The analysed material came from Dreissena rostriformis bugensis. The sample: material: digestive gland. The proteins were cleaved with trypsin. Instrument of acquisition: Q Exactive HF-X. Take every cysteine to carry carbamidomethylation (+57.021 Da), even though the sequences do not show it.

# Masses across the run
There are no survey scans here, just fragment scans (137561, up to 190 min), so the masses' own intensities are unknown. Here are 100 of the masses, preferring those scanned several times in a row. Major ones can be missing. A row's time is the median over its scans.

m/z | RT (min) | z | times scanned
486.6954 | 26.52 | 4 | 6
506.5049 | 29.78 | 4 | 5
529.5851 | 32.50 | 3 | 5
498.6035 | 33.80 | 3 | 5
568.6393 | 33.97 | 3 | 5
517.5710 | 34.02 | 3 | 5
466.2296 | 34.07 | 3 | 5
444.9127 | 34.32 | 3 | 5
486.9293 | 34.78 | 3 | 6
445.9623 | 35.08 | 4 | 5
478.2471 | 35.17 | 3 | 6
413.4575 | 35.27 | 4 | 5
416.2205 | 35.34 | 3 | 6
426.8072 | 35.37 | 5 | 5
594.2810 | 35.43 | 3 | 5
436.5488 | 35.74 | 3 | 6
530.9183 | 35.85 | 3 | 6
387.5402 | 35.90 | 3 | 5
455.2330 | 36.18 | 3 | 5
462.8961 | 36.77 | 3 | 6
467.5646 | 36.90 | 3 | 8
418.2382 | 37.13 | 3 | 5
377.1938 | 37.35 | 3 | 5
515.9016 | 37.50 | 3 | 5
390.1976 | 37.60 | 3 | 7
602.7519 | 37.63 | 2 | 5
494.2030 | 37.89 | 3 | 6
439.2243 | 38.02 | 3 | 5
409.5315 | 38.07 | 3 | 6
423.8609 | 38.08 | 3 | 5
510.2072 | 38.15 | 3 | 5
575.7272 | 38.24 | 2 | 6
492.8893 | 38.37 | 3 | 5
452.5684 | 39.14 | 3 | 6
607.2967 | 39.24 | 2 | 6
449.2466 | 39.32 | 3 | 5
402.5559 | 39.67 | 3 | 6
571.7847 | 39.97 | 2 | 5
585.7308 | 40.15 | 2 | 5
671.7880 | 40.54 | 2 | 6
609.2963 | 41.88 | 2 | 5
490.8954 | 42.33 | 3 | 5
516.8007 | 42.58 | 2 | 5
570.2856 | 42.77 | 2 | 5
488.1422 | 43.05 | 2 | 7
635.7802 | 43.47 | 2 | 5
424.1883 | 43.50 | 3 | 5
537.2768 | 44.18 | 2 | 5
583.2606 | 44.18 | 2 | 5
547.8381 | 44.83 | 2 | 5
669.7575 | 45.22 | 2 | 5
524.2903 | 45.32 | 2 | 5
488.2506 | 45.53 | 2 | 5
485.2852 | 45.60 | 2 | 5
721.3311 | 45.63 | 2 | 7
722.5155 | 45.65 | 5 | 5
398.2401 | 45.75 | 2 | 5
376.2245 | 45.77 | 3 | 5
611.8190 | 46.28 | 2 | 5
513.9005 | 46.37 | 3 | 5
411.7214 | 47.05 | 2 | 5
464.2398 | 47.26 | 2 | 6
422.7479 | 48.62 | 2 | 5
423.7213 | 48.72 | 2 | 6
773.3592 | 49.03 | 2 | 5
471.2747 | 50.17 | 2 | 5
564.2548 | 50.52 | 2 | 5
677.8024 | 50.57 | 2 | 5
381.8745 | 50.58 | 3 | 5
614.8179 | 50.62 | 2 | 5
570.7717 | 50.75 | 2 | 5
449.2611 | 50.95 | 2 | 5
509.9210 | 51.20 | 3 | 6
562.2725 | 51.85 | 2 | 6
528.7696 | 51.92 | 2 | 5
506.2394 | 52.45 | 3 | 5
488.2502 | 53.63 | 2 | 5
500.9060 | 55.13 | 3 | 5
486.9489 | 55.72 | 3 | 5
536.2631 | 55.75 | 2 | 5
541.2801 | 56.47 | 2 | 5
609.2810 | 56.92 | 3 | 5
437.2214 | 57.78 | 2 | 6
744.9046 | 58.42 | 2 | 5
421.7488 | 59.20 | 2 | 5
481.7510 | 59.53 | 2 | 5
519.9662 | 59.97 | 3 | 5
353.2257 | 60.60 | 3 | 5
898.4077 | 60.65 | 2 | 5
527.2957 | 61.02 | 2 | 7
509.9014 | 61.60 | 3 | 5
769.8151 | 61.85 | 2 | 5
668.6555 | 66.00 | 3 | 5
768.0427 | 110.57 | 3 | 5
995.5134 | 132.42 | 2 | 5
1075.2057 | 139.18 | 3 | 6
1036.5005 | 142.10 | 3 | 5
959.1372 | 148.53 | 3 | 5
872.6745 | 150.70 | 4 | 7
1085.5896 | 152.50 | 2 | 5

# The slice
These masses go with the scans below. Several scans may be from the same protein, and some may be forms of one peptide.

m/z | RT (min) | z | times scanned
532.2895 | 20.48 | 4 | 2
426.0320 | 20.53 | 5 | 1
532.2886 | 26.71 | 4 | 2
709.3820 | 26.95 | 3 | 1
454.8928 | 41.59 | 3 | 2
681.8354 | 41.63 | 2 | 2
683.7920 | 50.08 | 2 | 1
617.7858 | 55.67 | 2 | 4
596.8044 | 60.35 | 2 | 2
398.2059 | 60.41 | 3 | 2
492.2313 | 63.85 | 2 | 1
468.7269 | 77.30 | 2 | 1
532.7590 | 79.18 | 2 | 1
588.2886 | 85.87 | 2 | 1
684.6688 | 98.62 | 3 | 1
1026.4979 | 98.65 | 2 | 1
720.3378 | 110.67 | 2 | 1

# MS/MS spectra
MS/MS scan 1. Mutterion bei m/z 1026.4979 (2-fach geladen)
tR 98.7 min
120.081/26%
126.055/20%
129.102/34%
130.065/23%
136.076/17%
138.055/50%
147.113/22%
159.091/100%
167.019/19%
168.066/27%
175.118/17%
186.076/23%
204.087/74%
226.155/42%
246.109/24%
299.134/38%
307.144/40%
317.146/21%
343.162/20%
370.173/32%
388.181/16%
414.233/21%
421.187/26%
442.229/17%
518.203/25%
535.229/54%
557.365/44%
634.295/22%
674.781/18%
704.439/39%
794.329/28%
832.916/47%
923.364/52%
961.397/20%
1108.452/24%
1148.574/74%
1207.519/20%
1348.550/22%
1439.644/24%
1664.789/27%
Top candidate: SGTAAPKFDDENDFPSLIK
Probability correct: 90%
From: Hyaluronan/mRNA-binding protein domain-containing protein (DPMN_092745, A0A9D4R0C1, Dreissena polymorpha)
What each peak is: y14^2 832.916, y5 557.365, y6 704.439, b4-H2O 299.134, y1-H2O 129.102, b5-H2O 370.173, y14 1664.789, immonium F 120.081, b3 246.109, y12 1439.644, y1 147.113, b13 1348.550, b4 317.146, b13^2 674.781, b5 388.181
Likely also present: VGDGICDCCDGTDEWEGNIECVNNCK, 3+, precursor 1026.06. Ions: y2 307.144, y3 421.187, b5 442.229, y4 535.229, y5 634.295, y6 794.329, y7 923.364, y10 1207.519

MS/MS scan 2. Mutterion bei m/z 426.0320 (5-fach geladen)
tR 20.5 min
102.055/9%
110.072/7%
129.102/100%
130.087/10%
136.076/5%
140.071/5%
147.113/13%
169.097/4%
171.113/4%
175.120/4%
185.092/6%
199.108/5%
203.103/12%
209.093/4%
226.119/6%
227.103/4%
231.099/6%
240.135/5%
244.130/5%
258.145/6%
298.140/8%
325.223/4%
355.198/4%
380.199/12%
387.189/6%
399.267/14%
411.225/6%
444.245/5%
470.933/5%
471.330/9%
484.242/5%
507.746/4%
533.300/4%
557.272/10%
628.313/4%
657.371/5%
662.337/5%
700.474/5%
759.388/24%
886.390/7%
Top candidate: TEDKNKPAE[Methyl]VIKPEKEEK
Probability correct: 55%
Next best: TED[Methyl]KNKPAEVIKPEKEEK (15%); something unlisted (30%)
From: Hyaluronan/mRNA-binding protein domain-containing protein (DPMN_092745, A0A9D4R0C1, Dreissena polymorpha), if the peptide is right
What each peak is (first sequence): y1-H2O 129.102, y6 759.388, y1 147.113, y3^2 203.103, y6^2 380.199, y1-NH3 130.087, immonium E 102.055, b2 231.099, y2-H2O 258.145, int. PAE[Methyl]V 411.225, y3-H2O 387.189, y5 662.337, y11^2 657.371, y12^3 470.933, y7^2 444.245, int. PEKE 484.242, int. KPE 355.198, y4 533.300

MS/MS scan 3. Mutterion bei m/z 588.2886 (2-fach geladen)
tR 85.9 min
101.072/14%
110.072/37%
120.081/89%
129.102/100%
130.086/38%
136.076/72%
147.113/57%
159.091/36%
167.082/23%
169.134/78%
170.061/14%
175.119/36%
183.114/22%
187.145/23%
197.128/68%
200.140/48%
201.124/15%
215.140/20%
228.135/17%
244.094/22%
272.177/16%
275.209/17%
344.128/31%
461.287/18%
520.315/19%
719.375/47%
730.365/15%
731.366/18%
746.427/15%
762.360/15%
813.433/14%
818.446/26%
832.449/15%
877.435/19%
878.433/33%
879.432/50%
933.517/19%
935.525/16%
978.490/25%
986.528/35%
Top candidate: [Gln->pyro-Glu]-QMTLEEWKK
Probability correct: 99%
From: Hyaluronan/mRNA-binding protein domain-containing protein (DPMN_092745, A0A9D4R0C1, Dreissena polymorpha)
What each peak is: y1-H2O 129.102, y1 147.113, y5 719.375, y1-NH3 130.086, immonium W 159.091, b3 344.128, y3 461.287, y2 275.209, y6 832.449, immonium Q 101.072

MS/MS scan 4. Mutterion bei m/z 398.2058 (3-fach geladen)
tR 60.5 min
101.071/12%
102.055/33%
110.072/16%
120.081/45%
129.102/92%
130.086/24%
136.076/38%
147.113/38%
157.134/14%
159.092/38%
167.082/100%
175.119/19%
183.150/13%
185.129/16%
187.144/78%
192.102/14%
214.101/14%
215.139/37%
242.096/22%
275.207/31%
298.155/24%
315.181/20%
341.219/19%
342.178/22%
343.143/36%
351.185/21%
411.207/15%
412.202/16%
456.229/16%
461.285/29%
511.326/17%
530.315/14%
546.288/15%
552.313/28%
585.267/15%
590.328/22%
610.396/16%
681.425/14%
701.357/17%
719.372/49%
Relative to scan 3, the neutral mass is about 17.03 Da heavier. Recurring here: scan 3's y1, y2, y3 and y5.
Top candidate: QMTLEEWKK
Probability correct: 99%
From: Hyaluronan/mRNA-binding protein domain-containing protein (DPMN_092745, A0A9D4R0C1, Dreissena polymorpha)
What each peak is: y1-H2O 129.102, y5 719.372, y1 147.113, immonium W 159.092, b3-H2O 343.143, immonium E 102.055, y2 275.207, y3 461.285, y1-NH3 130.086, y4 590.328, b2-H2O 242.096, y5-H2O^2 351.185, y5-H2O 701.357, b4-H2O 456.229, b5-H2O 585.267, a1 101.071

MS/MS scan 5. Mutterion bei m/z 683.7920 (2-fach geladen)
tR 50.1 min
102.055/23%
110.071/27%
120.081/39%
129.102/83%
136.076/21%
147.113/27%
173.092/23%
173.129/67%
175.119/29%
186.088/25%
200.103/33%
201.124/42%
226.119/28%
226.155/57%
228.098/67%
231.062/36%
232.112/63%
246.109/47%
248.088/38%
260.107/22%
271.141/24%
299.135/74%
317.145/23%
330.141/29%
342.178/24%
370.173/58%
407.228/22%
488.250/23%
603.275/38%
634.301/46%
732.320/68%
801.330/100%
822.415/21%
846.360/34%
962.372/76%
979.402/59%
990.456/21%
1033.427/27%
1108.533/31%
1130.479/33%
Top candidate: SGTAAPKFDDEND
Probability correct: 90%
From: Hyaluronan/mRNA-binding protein domain-containing protein (DPMN_092745, A0A9D4R0C1, Dreissena polymorpha)
What each peak is: y8-NH3 962.372, b4-H2O 299.135, int. PKFDDE 732.320, b3-H2O 228.098, y8 979.402, b5-H2O 370.173, b3 246.109, immonium F 120.081, int. PKFDD 603.275, y2 248.088, y2-NH3 231.062, immonium E 102.055, int. PKFD 488.250, b4 317.145, b10 990.456

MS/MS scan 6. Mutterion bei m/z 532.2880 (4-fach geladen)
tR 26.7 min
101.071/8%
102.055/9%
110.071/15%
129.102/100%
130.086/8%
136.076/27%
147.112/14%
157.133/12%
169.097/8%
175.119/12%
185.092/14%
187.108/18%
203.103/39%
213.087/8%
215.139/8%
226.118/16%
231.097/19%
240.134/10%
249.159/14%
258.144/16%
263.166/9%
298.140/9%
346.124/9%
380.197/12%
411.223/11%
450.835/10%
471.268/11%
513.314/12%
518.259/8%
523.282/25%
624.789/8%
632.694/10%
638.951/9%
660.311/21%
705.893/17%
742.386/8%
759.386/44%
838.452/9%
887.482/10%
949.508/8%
Top candidate: TEDKNKPAE[Methyl]VIKPEKEEK
Probability correct: 35%
Next best: something unlisted (65%)
From: Hyaluronan/mRNA-binding protein domain-containing protein (DPMN_092745, A0A9D4R0C1, Dreissena polymorpha), if the peptide is right
What each peak is: y1-H2O 129.102, y6 759.386, y3^2 203.103, b2 231.097, y12^2 705.893, y2-H2O 258.144, y1 147.112, y6^2 380.197, int. PAE[Methyl]V 411.223, y7 887.482, b3 346.124, immonium E 102.055, y1-NH3 130.086, b2-H2O 213.087

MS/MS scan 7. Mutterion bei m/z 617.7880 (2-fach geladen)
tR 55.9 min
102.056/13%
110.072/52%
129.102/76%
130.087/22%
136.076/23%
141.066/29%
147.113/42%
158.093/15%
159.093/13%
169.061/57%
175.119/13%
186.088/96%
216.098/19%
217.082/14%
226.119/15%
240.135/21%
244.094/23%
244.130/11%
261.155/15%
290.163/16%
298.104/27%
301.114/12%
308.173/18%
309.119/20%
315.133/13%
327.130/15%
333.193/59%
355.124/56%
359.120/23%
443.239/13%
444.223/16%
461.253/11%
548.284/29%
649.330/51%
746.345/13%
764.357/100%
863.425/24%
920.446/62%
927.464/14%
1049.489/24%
Top candidate: ANEGVDTSQWK
Probability correct: 99%
From: Hyaluronan/mRNA-binding protein domain-containing protein (DPMN_092745, A0A9D4R0C1, Dreissena polymorpha)
What each peak is: y6 764.357, b2 186.088, y1-H2O 129.102, y8 920.446, y2 333.193, b2-NH3 169.061, b4-NH3 355.124, y5 649.330, y1 147.113, y4 548.284, b3-NH3 298.104, y7 863.425, y9 1049.489, int. NE 244.094, y1-NH3 130.087, int. SQ 216.098, y3-NH3 444.223, a2 158.093, int. DT 217.082, immonium E 102.056, y3-H2O 443.239, b3 315.133, y6-H2O 746.345, immonium W 159.093, int. NEG 301.114, y3 461.253

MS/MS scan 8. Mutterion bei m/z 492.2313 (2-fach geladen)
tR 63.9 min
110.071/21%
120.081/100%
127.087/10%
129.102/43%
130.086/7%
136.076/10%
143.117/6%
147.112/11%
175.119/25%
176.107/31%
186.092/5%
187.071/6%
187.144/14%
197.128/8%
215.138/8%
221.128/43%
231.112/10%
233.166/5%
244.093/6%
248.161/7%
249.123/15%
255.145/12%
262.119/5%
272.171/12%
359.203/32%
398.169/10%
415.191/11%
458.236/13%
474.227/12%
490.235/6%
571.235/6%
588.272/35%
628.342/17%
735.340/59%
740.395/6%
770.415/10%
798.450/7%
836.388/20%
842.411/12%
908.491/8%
Top candidate: FTFNDSPR
Probability correct: 99%
From: Hyaluronan/mRNA-binding protein domain-containing protein (DPMN_092745, A0A9D4R0C1, Dreissena polymorpha)
What each peak is: immonium F 120.081, y6 735.340, a2 221.128, y5 588.272, y3 359.203, y1 175.119, y7 836.388, b2 249.123, y2-NH3 255.145, y4 474.227, y2 272.171, b2-H2O 231.112, int. FN 262.119

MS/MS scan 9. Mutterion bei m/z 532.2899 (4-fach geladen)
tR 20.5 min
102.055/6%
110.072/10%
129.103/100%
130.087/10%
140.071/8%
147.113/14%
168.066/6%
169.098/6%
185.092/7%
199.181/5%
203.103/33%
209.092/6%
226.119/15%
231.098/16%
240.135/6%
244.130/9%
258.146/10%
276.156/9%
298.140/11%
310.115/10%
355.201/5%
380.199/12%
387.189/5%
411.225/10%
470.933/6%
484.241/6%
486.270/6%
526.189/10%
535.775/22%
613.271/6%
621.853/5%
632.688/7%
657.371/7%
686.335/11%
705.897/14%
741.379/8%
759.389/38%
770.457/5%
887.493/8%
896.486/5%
Top candidate: TEDKNKPAE[Methyl]VIKPEKEEK
Probability correct: 80%
Next best: TEDKNKPAEVIK[Methyl]PEKEEK (5%); something unlisted (15%)
From: Hyaluronan/mRNA-binding protein domain-containing protein (DPMN_092745, A0A9D4R0C1, Dreissena polymorpha)
What each peak is (first sequence): y1-H2O 129.103, y6 759.389, y3^2 203.103, b2 231.098, y1 147.113, y12^2 705.897, y6^2 380.199, y1-NH3 130.087, int. PAE[Methyl]V 411.225, y2-H2O 258.146, int. DK 244.130, y2 276.156, y7 887.493, y6-H2O 741.379, y16^3 632.688, y11^2 657.371, int. DKNK 486.270, int. PEKE 484.241, y12^3 470.933, int. PA 169.098, immonium E 102.055, y3-H2O 387.189, y10^2 621.853, int. KPE 355.201

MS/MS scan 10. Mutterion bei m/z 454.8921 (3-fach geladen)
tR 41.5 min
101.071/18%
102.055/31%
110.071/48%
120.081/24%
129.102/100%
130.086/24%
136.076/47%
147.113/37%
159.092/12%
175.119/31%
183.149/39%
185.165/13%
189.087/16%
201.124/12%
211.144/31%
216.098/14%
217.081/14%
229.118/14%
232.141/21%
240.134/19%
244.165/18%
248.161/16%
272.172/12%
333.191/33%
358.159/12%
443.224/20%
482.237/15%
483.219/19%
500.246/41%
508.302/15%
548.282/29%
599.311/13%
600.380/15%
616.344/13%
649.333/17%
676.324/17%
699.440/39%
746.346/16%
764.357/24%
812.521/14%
Compared with scan 7, the neutral mass is about 128.09 Da heavier. Shared peaks include that scan's y1, y2, y4, y5 and y6. Shifted by that mass: that scan's b3 to 443.224 (b4 here).
Top candidate: KANEGVDTSQWK
Probability correct: 99%
From: Hyaluronan/mRNA-binding protein domain-containing protein (DPMN_092745, A0A9D4R0C1, Dreissena polymorpha)
What each peak is: y1-H2O 129.102, b5 500.246, y1 147.113, y2 333.191, immonium E 102.055, y4 548.282, y6 764.357, y1-NH3 130.086, b4 443.224, b5-NH3 483.219, immonium Q 101.071, y5 649.333, y6-H2O 746.346, b5-H2O 482.237, b6 599.311, immonium W 159.092

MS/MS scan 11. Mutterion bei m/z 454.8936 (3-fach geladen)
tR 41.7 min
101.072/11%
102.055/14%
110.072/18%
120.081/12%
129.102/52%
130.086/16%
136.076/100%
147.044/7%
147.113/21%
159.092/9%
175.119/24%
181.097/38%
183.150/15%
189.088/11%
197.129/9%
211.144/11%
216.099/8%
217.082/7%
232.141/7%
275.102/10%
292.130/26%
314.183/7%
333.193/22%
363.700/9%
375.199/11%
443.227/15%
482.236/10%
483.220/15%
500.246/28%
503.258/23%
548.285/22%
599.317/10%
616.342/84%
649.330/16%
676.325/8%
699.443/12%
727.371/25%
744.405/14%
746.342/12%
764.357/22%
Same precursor as scan 10 and at about the same time. The peaks in common include that scan's b4, b5, b6, y1, y2, y4, y5 and y6.
Top candidate: KANEGVDTSQWK
Probability correct: 99%
From: Hyaluronan/mRNA-binding protein domain-containing protein (DPMN_092745, A0A9D4R0C1, Dreissena polymorpha)
What each peak is: y1-H2O 129.102, b5 500.246, y4 548.285, y6 764.357, y2 333.193, y1 147.113, y5 649.330, y1-NH3 130.086, b4 443.227, b5-NH3 483.220, immonium E 102.055, y6-H2O 746.342, immonium Q 101.072, b5-H2O 482.236, b6 599.317, immonium W 159.092, b3 314.183

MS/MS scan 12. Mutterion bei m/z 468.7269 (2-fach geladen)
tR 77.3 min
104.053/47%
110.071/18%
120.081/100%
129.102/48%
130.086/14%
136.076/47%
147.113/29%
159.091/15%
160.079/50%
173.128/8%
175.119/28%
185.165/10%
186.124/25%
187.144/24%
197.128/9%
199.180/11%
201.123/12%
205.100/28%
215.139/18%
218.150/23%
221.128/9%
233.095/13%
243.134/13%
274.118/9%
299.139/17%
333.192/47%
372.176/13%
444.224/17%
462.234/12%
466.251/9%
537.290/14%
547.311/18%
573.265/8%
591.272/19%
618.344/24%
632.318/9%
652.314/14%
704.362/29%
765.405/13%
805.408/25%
Top candidate: MTLEEWK
Probability correct: 99%
From: Hyaluronan/mRNA-binding protein domain-containing protein (DPMN_092745, A0A9D4R0C1, Dreissena polymorpha)
What each peak is: y1-H2O 129.102, immonium M 104.053, y2 333.192, y5 704.362, y1 147.113, a2 205.100, y6 805.408, y4 591.272, y3-H2O 444.224, immonium W 159.091, y1-NH3 130.086, b2 233.095, int. LEE 372.176, y3 462.234, y4-H2O 573.265

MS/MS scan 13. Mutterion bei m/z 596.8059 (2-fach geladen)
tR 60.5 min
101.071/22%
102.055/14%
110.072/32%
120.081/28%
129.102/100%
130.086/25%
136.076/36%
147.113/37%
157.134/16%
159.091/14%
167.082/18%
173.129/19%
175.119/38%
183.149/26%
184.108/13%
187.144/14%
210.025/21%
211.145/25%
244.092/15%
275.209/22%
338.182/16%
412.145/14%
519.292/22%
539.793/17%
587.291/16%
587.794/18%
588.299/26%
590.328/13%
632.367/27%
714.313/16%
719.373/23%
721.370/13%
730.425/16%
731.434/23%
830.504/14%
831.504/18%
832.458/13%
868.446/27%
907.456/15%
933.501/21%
The same neutral mass as scan 4, in a different charge state and at about the same time. Shared peaks include scan 4's y1, y2, y4 and y5.
Top candidate: QMTLEEWKK
Probability correct: 99%
From: Hyaluronan/mRNA-binding protein domain-containing protein (DPMN_092745, A0A9D4R0C1, Dreissena polymorpha)
What each peak is: y1-H2O 129.102, y1 147.113, p-NH3^2 588.299, y1-NH3 130.086, y5 719.373, a1 101.071, y2 275.209, y7 933.501, p-H2O^2 587.794, b6-H2O 714.313, immonium E 102.055, immonium W 159.091, y4 590.328, y6 832.458

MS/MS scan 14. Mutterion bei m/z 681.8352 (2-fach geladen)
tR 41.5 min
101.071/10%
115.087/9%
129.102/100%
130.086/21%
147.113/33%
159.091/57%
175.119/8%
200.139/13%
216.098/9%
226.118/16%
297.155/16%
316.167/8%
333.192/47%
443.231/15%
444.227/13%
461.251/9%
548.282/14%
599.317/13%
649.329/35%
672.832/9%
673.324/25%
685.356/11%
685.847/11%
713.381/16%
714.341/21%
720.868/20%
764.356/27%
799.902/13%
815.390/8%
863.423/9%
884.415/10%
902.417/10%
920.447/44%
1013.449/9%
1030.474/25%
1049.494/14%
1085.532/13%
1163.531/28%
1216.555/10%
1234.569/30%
The same neutral mass as scan 10, at another charge and at about the same time. The peaks in common include that scan's b6, y1, y2, y4, y5 and y6.
Top candidate: KANEGVDTSQWK
Probability correct: 99%
From: Hyaluronan/mRNA-binding protein domain-containing protein (DPMN_092745, A0A9D4R0C1, Dreissena polymorpha)
What each peak is: y1-H2O 129.102, immonium W 159.091, y2 333.192, y8 920.447, y5 649.329, y1 147.113, y11 1234.569, y10 1163.531, y6 764.356, b10 1030.474, p-NH3^2 673.324, b7 714.341, y1-NH3 130.086, b3-NH3 297.155, y9 1049.494, y4 548.282, b2 200.139, y3-NH3 444.227, b6 599.317, b9-H2O 884.415, immonium Q 101.071, b11 1216.555, b9 902.417, y7 863.423, b10-NH3 1013.449, int. SQ 216.098, p-H2O^2 672.832, y3 461.251, y2-NH3 316.167, b8 815.390

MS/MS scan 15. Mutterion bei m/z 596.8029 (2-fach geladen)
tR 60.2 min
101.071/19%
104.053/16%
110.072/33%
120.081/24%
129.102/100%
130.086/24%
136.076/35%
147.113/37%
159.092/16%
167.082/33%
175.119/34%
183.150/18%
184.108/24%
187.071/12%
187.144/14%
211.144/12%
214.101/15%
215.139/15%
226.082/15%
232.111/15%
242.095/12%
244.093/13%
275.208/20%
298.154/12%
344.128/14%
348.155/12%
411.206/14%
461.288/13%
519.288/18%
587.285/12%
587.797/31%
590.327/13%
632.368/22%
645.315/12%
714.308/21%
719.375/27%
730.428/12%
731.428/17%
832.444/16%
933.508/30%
Same neutral mass as scan 4, in a different charge state and at about the same time. Recurring here: scan 4's y1, y2, y3, y4 and y5.
Top candidate: QMTLEEWKK
Probability correct: 99%
From: Hyaluronan/mRNA-binding protein domain-containing protein (DPMN_092745, A0A9D4R0C1, Dreissena polymorpha)
What each peak is: y1-H2O 129.102, y1 147.113, p-H2O^2 587.797, y7 933.508, y5 719.375, y1-NH3 130.086, b6-H2O 714.308, y2 275.208, a1 101.071, immonium M 104.053, immonium W 159.092, y6 832.444, a2 232.111, b3-NH3 344.128, y4 590.327, y3 461.288, b2-H2O 242.095

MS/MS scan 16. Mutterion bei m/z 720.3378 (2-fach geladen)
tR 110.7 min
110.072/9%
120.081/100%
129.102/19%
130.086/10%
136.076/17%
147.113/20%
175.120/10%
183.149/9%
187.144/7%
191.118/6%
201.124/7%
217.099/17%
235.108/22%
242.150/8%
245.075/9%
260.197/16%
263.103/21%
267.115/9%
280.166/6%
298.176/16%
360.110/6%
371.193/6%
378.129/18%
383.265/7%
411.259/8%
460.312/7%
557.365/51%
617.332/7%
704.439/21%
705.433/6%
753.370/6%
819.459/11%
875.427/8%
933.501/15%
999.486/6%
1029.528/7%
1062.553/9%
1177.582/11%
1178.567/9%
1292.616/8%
Against scan 1, the neutral mass is about 612.32 Da lighter. Shared peaks include that scan's y1, y5 and y6.
Top candidate: FDDENDFPSLIK
Probability correct: 99%
From: Hyaluronan/mRNA-binding protein domain-containing protein (DPMN_092745, A0A9D4R0C1, Dreissena polymorpha)
What each peak is: immonium F 120.081, y5 557.365, a2 235.108, y6 704.439, b2 263.103, y1 147.113, y1-H2O 129.102, b3 378.129, int. PSL 298.176, y2 260.197, y8 933.501, y7 819.459, y10 1177.582, y1-NH3 130.086, int. DE 245.075, y9 1062.553, int. PSLI 411.259, y11 1292.616, y4 460.312, int. SL 201.124, int. PSL-H2O 280.166

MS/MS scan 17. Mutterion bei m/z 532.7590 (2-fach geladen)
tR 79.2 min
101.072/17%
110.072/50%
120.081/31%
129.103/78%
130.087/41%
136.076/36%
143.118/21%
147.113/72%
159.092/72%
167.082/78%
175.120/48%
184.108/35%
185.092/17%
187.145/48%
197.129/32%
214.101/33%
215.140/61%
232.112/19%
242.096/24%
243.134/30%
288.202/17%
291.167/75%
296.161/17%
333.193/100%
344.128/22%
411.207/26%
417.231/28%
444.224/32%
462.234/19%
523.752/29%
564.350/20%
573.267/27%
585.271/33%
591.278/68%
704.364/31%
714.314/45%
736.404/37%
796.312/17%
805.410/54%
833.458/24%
Compared with scan 12, this peptide measures about 128.06 Da heavier. The peaks in common include scan 12's y1, y2, y3, y4, y5 and y6.
Top candidate: QMTLEEWK
Probability correct: 99%
From: Hyaluronan/mRNA-binding protein domain-containing protein (DPMN_092745, A0A9D4R0C1, Dreissena polymorpha)
What each peak is: y2 333.193, y1-H2O 129.103, immonium W 159.092, y1 147.113, y4 591.278, int. TL 215.140, y6 805.410, int. TL-CO 187.145, b6-H2O 714.314, y1-NH3 130.087, b5-H2O 585.271, int. TL-H2O 197.129, y3-H2O 444.224, y5 704.364, int. LE 243.134, p-H2O^2 523.752, y4-H2O 573.267, b2-H2O 242.096, b3-NH3 344.128, y3 462.234, a2 232.112, a1 101.072

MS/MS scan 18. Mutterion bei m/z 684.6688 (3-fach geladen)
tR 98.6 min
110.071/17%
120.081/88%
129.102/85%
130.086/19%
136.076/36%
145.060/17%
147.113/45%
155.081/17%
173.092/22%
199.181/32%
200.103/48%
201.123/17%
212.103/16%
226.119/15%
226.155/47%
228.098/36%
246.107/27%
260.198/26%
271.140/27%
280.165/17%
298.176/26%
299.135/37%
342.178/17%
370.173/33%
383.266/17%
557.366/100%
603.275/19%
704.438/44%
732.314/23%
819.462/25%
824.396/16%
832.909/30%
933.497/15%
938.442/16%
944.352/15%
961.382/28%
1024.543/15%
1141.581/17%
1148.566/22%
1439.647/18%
Same neutral mass as scan 1, at another charge and at about the same time. The peaks in common include that scan's b3, y1, y5, y6, y12 and y14^2.
Top candidate: SGTAAPKFDDENDFPSLIK
Probability correct: 99%
From: Hyaluronan/mRNA-binding protein domain-containing protein (DPMN_092745, A0A9D4R0C1, Dreissena polymorpha)
What each peak is: y5 557.366, immonium F 120.081, y1-H2O 129.102, int. PK 226.155, y1 147.113, y6 704.438, b4-H2O 299.135, b3-H2O 228.098, b5-H2O 370.173, y14^2 832.909, b3 246.107, int. PSL 298.176, y2 260.198, y7 819.462, int. PKFDDE 732.314, int. TA 173.092, y1-NH3 130.086, int. PKFDD 603.275, y12 1439.647, int. SL 201.123, int. PSL-H2O 280.165, int. TA-H2O 155.081, b2 145.060, y14-NH3^2 824.396, y8 933.497

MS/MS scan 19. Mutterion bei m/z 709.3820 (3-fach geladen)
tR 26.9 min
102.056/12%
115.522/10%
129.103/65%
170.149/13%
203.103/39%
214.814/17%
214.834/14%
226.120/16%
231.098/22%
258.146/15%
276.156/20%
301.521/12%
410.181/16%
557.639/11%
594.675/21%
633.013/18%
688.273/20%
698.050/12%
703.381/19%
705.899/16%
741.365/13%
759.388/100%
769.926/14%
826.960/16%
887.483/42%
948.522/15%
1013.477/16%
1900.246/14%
Top candidate: TEDKNKPAE[Methyl]VIKPEKEEK
Probability correct: 30%
Next best: something unlisted (70%)
From: Hyaluronan/mRNA-binding protein domain-containing protein (DPMN_092745, A0A9D4R0C1, Dreissena polymorpha), if the peptide is right
What each peak is: y6 759.388, y1-H2O 129.103, y7 887.483, y3^2 203.103, b2 231.098, y2 276.156, p-H2O^3 703.381, y12^2 705.899, y14^2 826.960, y16^2 948.522, y2-H2O 258.146, immonium E 102.056

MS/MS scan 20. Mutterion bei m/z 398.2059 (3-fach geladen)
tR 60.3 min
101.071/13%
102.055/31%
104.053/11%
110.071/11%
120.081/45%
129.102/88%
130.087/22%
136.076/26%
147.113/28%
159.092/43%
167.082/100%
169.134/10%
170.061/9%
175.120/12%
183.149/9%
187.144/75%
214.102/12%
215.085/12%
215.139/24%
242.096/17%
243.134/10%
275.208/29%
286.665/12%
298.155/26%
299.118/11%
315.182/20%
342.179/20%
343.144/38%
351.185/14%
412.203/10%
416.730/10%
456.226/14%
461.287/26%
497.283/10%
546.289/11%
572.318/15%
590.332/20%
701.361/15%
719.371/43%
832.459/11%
Same precursor as scan 4 and at about the same time. Shared peaks include scan 4's y1, y2, y3, y4 and y5.
Top candidate: QMTLEEWKK
Probability correct: 99%
From: Hyaluronan/mRNA-binding protein domain-containing protein (DPMN_092745, A0A9D4R0C1, Dreissena polymorpha)
What each peak is: y1-H2O 129.102, immonium W 159.092, y5 719.371, b3-H2O 343.144, immonium E 102.055, y2 275.208, y1 147.113, y3 461.287, y1-NH3 130.087, y4 590.332, b2-H2O 242.096, y4-H2O 572.318, y5-H2O 701.361, b4-H2O 456.226, y5-H2O^2 351.185, a1 101.071, y4-H2O^2 286.665, immonium M 104.053, y6 832.459, y6^2 416.730

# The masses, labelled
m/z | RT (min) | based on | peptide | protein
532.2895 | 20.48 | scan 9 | TEDKNKPAE[Methyl]VIKPEKEEK (site uncertain) | Hyaluronan/mRNA-binding protein domain-containing protein (A0A9D4R0C1)
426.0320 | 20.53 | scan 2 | TEDKNKPAE[Methyl]VIKPEKEEK (uncertain) | Hyaluronan/mRNA-binding protein domain-containing protein (A0A9D4R0C1), if the peptide is right
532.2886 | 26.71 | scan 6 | TEDKNKPAE[Methyl]VIKPEKEEK (only a guess) | Hyaluronan/mRNA-binding protein domain-containing protein (A0A9D4R0C1), if the peptide is right
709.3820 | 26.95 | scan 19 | TEDKNKPAE[Methyl]VIKPEKEEK (only a guess) | Hyaluronan/mRNA-binding protein domain-containing protein (A0A9D4R0C1), if the peptide is right
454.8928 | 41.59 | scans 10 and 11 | KANEGVDTSQWK | Hyaluronan/mRNA-binding protein domain-containing protein (A0A9D4R0C1)
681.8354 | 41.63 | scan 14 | KANEGVDTSQWK | Hyaluronan/mRNA-binding protein domain-containing protein (A0A9D4R0C1)
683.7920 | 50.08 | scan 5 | SGTAAPKFDDEND | Hyaluronan/mRNA-binding protein domain-containing protein (A0A9D4R0C1)
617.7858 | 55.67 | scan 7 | ANEGVDTSQWK | Hyaluronan/mRNA-binding protein domain-containing protein (A0A9D4R0C1)
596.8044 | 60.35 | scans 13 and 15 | QMTLEEWKK | Hyaluronan/mRNA-binding protein domain-containing protein (A0A9D4R0C1)
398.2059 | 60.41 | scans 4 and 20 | QMTLEEWKK | Hyaluronan/mRNA-binding protein domain-containing protein (A0A9D4R0C1)
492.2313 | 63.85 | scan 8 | FTFNDSPR | Hyaluronan/mRNA-binding protein domain-containing protein (A0A9D4R0C1)
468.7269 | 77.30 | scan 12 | MTLEEWK | Hyaluronan/mRNA-binding protein domain-containing protein (A0A9D4R0C1)
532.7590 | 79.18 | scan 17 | QMTLEEWK | Hyaluronan/mRNA-binding protein domain-containing protein (A0A9D4R0C1)
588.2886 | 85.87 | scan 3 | [Gln->pyro-Glu]-QMTLEEWKK | Hyaluronan/mRNA-binding protein domain-containing protein (A0A9D4R0C1)
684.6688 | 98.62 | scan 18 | SGTAAPKFDDENDFPSLIK | Hyaluronan/mRNA-binding protein domain-containing protein (A0A9D4R0C1)
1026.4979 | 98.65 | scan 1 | SGTAAPKFDDENDFPSLIK | Hyaluronan/mRNA-binding protein domain-containing protein (A0A9D4R0C1)
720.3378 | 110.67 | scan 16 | FDDENDFPSLIK | Hyaluronan/mRNA-binding protein domain-containing protein (A0A9D4R0C1)

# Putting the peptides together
- Scans 1, 3, 4, 5, 7, 8, 9, 10, 11, 12, 13, 14, 15, 16, 17, 18 and 20: 10 peptides of Hyaluronan/mRNA-binding protein domain-containing protein (DPMN_092745, A0A9D4R0C1, Dreissena polymorpha). These scans cover residues 60-77, 256-264, 279-290, 331-338 and 363-381 of its 384 residues. Scans 2, 6 and 19 may belong here too.